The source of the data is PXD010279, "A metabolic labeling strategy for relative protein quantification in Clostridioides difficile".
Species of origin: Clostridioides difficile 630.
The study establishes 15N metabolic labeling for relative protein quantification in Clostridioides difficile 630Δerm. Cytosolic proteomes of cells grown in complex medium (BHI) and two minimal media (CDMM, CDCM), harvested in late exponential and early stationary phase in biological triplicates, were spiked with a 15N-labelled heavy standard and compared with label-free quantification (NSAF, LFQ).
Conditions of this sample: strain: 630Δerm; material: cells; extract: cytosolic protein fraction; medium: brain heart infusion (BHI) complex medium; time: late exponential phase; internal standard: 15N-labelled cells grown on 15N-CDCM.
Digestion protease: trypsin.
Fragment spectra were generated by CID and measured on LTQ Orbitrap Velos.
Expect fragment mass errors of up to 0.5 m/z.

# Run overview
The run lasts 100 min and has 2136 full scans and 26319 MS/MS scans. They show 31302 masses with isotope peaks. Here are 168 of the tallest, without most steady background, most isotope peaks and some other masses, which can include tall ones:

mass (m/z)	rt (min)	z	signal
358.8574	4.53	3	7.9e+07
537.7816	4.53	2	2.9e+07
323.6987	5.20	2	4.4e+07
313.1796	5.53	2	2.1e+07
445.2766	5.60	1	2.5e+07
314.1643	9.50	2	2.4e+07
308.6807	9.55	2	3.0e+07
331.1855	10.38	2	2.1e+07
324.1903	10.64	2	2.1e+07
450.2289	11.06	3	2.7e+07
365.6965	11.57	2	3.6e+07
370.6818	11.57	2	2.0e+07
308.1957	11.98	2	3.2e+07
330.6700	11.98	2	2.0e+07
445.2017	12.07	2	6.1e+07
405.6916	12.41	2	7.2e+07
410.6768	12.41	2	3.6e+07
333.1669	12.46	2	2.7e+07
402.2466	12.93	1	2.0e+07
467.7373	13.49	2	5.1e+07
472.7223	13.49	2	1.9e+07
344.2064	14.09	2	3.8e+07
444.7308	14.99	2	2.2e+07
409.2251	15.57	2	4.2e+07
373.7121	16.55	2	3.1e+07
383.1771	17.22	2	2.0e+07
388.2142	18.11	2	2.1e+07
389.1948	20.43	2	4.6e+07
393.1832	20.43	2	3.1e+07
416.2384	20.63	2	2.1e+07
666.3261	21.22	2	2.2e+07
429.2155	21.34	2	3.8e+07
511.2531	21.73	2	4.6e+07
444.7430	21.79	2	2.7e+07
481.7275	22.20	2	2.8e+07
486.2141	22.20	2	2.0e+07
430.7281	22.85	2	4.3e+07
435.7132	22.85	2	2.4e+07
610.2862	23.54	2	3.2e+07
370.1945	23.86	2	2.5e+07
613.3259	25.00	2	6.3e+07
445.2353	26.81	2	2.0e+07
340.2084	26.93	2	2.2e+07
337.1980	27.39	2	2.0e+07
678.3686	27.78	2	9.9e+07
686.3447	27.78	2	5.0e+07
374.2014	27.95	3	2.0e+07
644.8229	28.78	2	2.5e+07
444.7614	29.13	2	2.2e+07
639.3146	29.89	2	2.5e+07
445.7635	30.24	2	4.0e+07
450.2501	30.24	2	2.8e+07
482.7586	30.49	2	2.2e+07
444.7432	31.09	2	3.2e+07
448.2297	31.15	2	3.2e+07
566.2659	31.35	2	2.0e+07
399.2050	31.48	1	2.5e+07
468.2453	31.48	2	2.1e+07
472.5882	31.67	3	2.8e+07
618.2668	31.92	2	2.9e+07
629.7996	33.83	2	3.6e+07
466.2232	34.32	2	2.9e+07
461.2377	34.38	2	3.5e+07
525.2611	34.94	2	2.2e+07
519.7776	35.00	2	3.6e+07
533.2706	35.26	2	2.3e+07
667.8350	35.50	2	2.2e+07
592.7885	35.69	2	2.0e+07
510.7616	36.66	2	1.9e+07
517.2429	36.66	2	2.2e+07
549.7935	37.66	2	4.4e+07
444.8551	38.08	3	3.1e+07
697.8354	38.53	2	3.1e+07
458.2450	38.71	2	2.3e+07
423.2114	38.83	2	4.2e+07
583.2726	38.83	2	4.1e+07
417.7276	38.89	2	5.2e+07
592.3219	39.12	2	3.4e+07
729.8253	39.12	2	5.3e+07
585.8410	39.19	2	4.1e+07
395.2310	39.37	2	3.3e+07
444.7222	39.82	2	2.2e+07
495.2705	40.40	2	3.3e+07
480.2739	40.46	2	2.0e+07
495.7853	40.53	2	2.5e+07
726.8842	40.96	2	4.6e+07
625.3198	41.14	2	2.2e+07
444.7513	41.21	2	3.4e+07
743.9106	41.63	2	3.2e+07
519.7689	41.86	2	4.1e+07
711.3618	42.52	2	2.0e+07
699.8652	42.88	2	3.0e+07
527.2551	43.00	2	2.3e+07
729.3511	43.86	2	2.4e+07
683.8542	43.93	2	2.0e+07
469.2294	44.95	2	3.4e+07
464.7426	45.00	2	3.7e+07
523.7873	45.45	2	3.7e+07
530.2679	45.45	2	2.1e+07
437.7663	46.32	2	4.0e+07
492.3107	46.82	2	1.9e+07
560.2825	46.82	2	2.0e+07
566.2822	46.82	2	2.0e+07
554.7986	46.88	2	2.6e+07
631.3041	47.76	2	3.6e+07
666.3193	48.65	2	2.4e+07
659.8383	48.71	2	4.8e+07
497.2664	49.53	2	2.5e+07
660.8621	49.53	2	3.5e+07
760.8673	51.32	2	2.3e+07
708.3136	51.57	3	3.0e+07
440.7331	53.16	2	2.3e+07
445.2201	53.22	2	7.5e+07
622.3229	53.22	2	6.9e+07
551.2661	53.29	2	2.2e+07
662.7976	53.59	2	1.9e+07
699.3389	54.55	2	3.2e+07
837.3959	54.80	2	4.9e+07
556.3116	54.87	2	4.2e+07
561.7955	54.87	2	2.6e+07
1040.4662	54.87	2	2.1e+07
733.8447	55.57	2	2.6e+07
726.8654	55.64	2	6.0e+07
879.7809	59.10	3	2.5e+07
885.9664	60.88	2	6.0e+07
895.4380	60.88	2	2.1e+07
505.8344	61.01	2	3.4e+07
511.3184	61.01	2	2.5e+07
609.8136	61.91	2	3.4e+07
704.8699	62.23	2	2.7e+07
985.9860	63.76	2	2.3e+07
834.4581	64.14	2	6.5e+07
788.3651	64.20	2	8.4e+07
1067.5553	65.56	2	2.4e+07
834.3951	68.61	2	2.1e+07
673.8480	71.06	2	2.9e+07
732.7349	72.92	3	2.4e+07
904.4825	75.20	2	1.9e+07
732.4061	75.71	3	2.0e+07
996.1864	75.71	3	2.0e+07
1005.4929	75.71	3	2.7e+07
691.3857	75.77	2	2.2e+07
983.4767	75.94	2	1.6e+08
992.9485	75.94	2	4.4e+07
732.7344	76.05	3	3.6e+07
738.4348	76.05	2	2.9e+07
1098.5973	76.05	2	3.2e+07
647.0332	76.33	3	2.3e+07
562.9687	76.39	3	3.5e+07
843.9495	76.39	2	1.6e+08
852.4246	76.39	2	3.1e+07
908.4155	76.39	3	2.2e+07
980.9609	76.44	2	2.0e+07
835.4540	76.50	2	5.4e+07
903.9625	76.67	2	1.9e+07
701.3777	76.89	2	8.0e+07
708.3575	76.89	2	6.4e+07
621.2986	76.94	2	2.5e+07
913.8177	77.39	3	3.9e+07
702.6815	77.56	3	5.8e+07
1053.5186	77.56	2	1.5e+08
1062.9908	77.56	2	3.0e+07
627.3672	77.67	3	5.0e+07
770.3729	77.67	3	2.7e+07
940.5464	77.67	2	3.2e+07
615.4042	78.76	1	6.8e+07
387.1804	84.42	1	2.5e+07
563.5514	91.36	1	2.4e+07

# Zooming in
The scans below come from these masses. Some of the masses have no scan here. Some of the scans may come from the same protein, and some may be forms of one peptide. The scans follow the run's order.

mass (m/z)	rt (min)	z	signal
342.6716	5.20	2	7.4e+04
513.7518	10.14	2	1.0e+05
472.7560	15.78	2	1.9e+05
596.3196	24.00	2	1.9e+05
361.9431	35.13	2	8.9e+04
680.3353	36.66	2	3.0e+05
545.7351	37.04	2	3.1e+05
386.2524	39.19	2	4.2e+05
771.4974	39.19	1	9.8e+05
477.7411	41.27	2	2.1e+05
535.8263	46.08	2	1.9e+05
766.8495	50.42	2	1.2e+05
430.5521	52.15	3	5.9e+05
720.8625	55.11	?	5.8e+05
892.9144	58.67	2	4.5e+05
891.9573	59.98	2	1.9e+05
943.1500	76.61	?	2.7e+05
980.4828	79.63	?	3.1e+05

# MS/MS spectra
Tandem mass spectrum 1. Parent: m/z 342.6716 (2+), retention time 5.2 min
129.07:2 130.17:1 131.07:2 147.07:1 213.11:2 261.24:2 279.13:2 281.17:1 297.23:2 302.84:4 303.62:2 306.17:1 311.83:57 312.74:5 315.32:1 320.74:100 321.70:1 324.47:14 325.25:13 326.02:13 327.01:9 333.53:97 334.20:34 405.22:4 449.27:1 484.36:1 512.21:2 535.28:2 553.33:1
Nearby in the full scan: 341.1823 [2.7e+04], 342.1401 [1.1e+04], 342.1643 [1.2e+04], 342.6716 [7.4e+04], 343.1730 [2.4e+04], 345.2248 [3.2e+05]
Candidate peptides: not identified

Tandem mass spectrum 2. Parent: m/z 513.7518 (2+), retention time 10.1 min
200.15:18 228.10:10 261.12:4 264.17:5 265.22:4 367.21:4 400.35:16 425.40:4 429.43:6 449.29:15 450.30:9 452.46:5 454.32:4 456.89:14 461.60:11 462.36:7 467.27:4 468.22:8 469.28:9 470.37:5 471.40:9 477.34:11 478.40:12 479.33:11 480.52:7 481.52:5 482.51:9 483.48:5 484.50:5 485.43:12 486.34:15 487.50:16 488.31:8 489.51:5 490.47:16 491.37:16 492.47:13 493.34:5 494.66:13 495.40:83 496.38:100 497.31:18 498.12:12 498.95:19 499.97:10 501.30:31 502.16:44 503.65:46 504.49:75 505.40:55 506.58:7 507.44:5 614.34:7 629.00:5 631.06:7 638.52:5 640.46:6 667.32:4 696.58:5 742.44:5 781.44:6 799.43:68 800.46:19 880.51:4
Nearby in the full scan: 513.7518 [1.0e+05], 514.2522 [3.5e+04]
Candidate peptides: {"NIGQQDSHK": "confident, 99%"}
Protein: Glutamate 2,3-aminomutase (eam, Q185C5)
Peaks accounted for:
504.49  p-H2O++
799.43  y7
800.46  y7 isotope
200.15  a2
400.35  y7++
486.34  y4
456.89  y8++
228.10  b2
469.28  y4-NH3
468.22  y4-H2O
614.34  y5
781.44  y7-H2O
742.44  y6
880.51  b8

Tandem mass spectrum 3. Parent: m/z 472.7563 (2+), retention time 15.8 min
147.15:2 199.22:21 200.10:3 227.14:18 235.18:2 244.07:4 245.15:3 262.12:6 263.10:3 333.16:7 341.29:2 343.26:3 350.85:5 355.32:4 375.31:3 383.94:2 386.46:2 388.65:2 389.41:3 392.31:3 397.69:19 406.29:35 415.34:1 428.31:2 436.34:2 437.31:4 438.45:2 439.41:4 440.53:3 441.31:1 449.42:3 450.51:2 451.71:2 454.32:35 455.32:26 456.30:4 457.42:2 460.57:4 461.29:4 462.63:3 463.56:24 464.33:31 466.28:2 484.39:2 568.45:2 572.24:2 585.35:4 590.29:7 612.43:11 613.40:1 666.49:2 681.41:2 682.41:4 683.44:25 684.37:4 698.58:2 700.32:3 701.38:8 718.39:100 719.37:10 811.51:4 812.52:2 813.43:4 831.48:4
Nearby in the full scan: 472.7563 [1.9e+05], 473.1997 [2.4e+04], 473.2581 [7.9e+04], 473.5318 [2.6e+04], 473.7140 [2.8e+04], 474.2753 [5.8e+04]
Candidate peptides: {"LIKEQAQD": "confident, 99%"}
Protein: Glutamate 2,3-aminomutase (eam, Q185C5)
Peaks accounted for:
718.39  y6
406.29  b7++
683.44  b6
463.56  p-H2O++
199.22  a2
227.14  b2
612.43  b5
719.37  y6 isotope
701.38  y6-NH3
333.16  y3
590.29  y5
262.12  y2
461.29  y4
831.48  y7
811.51  b7
813.43  y7-H2O
684.37  b6 isotope
355.32  b3
700.32  y6-H2O
484.39  b4
812.52  b7 isotope
572.24  y5-H2O
613.40  b5 isotope

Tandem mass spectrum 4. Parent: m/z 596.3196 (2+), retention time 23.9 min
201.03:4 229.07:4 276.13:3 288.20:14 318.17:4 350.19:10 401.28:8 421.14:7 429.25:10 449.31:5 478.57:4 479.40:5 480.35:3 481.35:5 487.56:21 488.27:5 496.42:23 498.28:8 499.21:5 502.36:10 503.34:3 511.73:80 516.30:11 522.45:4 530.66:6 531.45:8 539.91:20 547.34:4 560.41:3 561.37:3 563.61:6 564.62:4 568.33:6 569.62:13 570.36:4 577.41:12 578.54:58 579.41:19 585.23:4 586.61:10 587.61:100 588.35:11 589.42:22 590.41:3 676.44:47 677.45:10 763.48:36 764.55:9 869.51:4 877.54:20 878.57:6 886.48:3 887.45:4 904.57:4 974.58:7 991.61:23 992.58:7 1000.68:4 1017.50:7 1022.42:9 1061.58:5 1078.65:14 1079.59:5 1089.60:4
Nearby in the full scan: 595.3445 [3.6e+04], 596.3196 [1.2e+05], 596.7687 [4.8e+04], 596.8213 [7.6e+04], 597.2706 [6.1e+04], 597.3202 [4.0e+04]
Candidate peptides: {"ISNNSSSTIIR": "confident, 99%"}
Protein: Cell surface protein cwp66 (cwp66, Q183M7)
Peaks accounted for:
587.61  p-H2O++
676.44  y6
763.48  y7
496.42  y9++
991.61  y9
589.42  y5
539.91  y10++
877.54  y8
1078.65  y10
288.20  y2
516.30  b5
502.36  y4
429.25  b4
677.45  y6 isotope
764.55  y7 isotope
498.28  b5-H2O
974.58  y9-NH3
1017.50  b10
992.58  y9 isotope
878.57  y8 isotope
1079.59  y10 isotope
488.27  a5
1061.58  y10-NH3
887.45  b9-NH3
585.23  b6-H2O
201.03  b2
904.57  b9
886.48  b9-H2O
503.34  y4 isotope
590.41  y5 isotope

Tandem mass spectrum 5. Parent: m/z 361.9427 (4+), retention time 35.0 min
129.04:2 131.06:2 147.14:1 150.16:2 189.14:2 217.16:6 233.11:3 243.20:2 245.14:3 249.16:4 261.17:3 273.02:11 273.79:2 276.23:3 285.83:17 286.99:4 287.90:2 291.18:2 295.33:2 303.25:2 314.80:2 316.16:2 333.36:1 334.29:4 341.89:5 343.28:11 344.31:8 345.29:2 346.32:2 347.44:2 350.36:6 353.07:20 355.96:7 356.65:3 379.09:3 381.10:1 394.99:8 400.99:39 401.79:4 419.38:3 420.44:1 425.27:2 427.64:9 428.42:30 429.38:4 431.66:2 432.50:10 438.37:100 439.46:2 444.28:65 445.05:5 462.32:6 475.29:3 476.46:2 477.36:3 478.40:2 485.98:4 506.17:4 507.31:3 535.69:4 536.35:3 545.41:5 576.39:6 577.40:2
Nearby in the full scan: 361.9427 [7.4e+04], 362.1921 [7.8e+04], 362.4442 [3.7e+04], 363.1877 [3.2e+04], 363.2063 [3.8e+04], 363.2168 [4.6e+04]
Candidate peptides: none found

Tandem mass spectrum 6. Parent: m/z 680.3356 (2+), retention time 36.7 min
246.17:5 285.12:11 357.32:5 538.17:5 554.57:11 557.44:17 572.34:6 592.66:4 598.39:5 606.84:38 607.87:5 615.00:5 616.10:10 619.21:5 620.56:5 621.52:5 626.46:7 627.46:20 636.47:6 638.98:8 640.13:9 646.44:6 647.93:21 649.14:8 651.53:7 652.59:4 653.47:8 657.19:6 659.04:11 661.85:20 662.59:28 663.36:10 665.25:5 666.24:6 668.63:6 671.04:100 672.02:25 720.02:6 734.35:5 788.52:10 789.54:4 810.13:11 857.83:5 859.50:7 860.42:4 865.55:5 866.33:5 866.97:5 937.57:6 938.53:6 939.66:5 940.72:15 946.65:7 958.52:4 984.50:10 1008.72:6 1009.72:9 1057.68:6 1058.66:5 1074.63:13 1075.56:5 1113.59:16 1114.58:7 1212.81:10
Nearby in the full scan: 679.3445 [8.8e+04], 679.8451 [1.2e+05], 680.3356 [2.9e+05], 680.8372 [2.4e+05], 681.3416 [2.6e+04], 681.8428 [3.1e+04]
Candidate peptides: no confident match

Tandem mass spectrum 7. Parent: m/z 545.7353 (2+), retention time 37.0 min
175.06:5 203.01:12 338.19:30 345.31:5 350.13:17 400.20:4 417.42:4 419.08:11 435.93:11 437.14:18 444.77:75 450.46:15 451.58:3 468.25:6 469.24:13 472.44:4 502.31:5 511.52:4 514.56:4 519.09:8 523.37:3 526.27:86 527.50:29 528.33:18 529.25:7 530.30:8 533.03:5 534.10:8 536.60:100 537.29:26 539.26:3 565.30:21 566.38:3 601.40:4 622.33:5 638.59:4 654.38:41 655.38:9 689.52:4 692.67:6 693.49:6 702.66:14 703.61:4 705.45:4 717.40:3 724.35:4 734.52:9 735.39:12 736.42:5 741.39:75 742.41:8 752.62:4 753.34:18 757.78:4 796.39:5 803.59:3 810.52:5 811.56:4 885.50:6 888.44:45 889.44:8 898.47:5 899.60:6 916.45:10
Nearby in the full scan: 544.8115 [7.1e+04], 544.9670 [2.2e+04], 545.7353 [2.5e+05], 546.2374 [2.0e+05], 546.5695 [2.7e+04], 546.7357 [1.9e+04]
Candidate peptides: {"SDFSQGMYR": "confident, 99%"}
Protein: Multifunctional fusion protein (msrAB, Q185V3)
Peaks accounted for:
536.60  p-H2O++
526.27  y4
444.77  y7++
741.39  y6
888.44  y7
654.38  y5
338.19  y2
565.30  b5
753.34  b7
437.14  b4
350.13  b3
469.24  y3
735.39  b7-H2O
203.01  b2
435.93  y7-H2O++
916.45  b8
655.38  y5 isotope
889.44  y7 isotope
742.41  y6 isotope
502.31  y8++
622.33  b6
724.35  y6-NH3
566.38  b5 isotope

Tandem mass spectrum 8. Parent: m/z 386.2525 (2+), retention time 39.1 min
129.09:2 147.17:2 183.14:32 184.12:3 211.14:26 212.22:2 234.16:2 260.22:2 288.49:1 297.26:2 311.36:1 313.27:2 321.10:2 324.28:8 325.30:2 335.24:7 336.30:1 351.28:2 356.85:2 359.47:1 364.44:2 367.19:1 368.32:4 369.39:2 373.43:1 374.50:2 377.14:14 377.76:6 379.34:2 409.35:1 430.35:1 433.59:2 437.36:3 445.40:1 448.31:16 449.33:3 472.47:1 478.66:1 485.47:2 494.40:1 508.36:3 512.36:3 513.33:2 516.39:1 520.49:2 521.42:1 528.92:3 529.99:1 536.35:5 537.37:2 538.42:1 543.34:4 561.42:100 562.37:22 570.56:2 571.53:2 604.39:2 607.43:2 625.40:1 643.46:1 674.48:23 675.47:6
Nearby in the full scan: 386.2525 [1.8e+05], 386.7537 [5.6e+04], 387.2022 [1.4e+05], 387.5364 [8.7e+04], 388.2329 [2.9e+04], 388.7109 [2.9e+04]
Candidate peptides: {"IPILTSK": "probable, 90%", "PIILTSK": "unlikely, 5%"}
Two adjacent residues could be the other way round.
Protein: Membrane protein (CD630_06210, F3Y5X8)
Peaks accounted for, assuming the first:
561.42  y5
183.14  a2
211.14  b2
562.37  y5 isotope
448.31  y4
377.14  p-H2O++
324.28  b3
335.24  y3
543.34  y5-H2O
449.33  y4 isotope
437.36  b4
234.16  y2

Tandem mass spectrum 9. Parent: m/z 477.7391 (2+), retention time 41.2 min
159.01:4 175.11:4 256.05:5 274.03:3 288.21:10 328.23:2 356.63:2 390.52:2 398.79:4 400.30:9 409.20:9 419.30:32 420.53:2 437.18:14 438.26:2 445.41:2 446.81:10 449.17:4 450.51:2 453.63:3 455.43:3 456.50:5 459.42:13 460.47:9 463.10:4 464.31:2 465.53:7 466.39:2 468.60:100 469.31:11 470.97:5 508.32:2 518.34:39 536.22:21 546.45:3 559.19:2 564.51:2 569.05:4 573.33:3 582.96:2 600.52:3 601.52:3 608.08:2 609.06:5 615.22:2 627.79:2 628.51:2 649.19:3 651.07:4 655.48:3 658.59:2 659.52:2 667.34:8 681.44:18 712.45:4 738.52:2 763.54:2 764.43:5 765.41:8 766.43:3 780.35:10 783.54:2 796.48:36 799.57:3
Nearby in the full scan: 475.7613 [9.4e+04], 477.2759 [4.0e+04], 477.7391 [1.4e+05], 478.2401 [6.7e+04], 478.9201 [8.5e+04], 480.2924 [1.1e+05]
Candidate peptides: {"GTDYVMLR": "confident, 99%"}
Protein: Glutamate 2,3-aminomutase (eam, Q185C5)
Peaks accounted for:
468.60  p-H2O++
518.34  y4
796.48  y6
419.30  y3
536.22  b5
681.44  y5
437.18  b4
780.35  b7
288.21  y2
409.20  a4
667.34  b6
256.05  b3-H2O
175.11  y1
159.01  b2
274.03  b3
438.26  b4 isotope

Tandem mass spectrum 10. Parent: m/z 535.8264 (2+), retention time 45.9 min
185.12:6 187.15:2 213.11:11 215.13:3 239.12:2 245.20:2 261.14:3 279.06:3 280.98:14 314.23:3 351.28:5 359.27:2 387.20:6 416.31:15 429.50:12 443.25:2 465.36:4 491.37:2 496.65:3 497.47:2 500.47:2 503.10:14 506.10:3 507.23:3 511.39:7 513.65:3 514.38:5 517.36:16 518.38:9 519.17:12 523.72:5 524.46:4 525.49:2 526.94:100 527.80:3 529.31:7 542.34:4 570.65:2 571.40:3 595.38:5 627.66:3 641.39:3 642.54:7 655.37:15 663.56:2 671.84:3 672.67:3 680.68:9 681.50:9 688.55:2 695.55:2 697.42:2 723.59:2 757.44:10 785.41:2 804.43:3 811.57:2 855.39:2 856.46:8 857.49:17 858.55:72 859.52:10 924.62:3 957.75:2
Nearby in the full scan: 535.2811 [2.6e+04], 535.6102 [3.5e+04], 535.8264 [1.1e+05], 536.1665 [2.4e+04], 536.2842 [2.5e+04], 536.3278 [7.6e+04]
Candidate peptides: {"IVTDIIPATK": "confident, 99%"}
Protein: Multifunctional fusion protein (msrAB, Q185V3)
Peaks accounted for:
526.94  p-H2O++
858.55  y8
416.31  y4
655.37  b6
429.50  b4
213.11  b2
859.52  y8 isotope
757.44  y7
511.39  y5-H2O
529.31  y5
642.54  y6
185.12  a2
542.34  b5
524.46  b5-H2O
924.62  b9
314.23  b3

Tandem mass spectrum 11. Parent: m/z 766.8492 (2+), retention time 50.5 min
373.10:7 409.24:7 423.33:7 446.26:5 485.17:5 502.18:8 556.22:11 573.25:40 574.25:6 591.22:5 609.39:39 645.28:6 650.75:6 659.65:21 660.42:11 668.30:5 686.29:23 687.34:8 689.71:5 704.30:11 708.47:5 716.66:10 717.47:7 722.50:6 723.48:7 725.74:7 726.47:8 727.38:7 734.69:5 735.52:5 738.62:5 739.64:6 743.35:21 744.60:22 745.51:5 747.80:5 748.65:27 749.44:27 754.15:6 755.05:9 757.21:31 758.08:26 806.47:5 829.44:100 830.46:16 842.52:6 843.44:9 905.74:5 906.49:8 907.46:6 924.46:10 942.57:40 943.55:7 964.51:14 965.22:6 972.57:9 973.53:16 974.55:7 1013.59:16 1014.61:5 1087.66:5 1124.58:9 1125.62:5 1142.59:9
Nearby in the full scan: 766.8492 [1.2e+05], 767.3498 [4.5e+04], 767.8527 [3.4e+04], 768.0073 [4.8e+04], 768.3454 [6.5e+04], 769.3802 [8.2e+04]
Candidate peptides: {"ENM(+15.99)EALGYGEYLK": "confident, 99%"}
Protein: Multifunctional fusion protein (msrAB, Q185V3)
Peaks accounted for:
829.44  y7
942.57  y8
573.25  b5-H2O
609.39  y5
686.29  b6-H2O
743.35  b7-H2O
830.46  y7 isotope
1013.59  y9
964.51  b9-NH3
704.30  b6
924.46  b8
1142.59  y10
1124.58  y10-H2O
906.49  b8-H2O
502.18  b4-H2O
943.55  y8 isotope
373.10  b3-H2O
423.33  y3
591.22  b5
1014.61  y9 isotope

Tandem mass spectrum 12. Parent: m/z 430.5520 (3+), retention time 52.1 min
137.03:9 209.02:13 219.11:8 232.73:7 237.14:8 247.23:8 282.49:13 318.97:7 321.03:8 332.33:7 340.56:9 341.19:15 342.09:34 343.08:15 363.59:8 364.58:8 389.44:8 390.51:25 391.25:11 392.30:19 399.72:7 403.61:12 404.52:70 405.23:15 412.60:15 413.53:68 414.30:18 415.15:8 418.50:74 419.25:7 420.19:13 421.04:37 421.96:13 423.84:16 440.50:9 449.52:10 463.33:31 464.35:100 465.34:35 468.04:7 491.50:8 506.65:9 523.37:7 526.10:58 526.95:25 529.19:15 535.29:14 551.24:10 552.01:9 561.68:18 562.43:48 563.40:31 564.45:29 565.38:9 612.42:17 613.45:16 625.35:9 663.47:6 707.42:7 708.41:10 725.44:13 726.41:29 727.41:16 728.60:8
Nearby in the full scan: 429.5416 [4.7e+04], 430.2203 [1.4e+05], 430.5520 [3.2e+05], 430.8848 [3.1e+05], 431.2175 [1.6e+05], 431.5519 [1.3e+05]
Candidate peptides: no reliable match

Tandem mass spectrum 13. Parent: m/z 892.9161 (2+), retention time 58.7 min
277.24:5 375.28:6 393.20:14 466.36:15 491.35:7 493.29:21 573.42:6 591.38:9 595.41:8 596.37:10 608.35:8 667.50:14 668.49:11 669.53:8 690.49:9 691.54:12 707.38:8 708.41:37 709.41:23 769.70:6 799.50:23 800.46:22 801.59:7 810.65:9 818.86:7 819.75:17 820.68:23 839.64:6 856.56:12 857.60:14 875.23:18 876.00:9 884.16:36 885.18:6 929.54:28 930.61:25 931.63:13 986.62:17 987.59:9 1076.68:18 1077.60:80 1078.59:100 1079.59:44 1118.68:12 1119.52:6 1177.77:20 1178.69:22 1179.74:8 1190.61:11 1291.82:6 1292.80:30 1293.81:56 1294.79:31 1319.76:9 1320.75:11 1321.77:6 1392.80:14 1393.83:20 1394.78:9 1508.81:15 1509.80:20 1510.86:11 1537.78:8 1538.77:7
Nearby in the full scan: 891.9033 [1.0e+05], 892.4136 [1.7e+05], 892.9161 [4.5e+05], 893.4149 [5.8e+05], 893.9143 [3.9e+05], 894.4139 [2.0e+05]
Candidate peptides: no peptide assigned

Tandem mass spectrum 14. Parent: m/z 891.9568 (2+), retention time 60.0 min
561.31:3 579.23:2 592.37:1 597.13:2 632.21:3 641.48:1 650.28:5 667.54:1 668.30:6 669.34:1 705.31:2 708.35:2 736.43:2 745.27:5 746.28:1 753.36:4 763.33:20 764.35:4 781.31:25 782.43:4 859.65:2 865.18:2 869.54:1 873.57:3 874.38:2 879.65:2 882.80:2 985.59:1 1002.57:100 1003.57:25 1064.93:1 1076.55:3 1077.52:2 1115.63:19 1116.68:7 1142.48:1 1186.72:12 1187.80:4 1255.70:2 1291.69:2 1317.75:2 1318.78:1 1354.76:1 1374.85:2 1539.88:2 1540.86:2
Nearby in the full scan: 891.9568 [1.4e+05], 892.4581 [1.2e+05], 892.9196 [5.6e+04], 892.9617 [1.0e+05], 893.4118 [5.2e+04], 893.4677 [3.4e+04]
Candidate peptides: {"GYTSGMAIPTYIVNAPK": "confident, 99%"}
Protein: Glutamate 2,3-aminomutase (eam, Q185C5)
Peaks accounted for:
1002.57  y9
1003.57  y9 isotope
781.31  b8
763.33  b8-H2O
1115.63  y10
1186.72  y11
1116.68  y10 isotope
668.30  b7
650.28  b7-H2O
753.36  a8
782.43  b8 isotope
1187.80  y11 isotope
597.13  b6
1317.75  y12
579.23  b6-H2O
1142.48  b11
1318.78  y12 isotope
669.34  b7 isotope

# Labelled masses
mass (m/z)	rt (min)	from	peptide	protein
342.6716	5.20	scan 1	unassigned	-
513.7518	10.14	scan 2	NIGQQDSHK	eam
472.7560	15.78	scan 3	LIKEQAQD	eam
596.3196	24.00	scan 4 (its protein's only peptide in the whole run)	ISNNSSSTIIR	cwp66 (rests on one peptide)
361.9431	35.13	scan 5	unassigned	-
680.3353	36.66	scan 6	unassigned	-
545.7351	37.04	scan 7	SDFSQGMYR	msrAB
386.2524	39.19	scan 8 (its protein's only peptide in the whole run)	IPILTSK	Membrane protein (F3Y5X8) (rests on one peptide)
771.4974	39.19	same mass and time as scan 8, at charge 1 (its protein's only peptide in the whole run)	IPILTSK	Membrane protein (F3Y5X8) (rests on one peptide)
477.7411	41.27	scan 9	GTDYVMLR	eam
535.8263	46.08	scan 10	IVTDIIPATK	msrAB
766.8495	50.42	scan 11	ENM(+15.99)EALGYGEYLK	msrAB
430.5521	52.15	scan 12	unassigned	-
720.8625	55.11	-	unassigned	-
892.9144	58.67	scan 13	unassigned	-
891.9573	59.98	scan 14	GYTSGMAIPTYIVNAPK	eam
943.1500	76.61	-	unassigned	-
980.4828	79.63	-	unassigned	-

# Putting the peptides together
- Scans 2, 3, 9 and 14: 4 peptides of Glutamate 2,3-aminomutase (eam, Q185C5). These scans cover residues 176-184, 356-372, 388-395 and 415-422 of its 422 residues.
- Scans 7, 10 and 11: 3 peptides of Multifunctional fusion protein (msrAB, Q185V3). These scans cover residues 128-137, 255-263 and 304-316 of its 319 residues.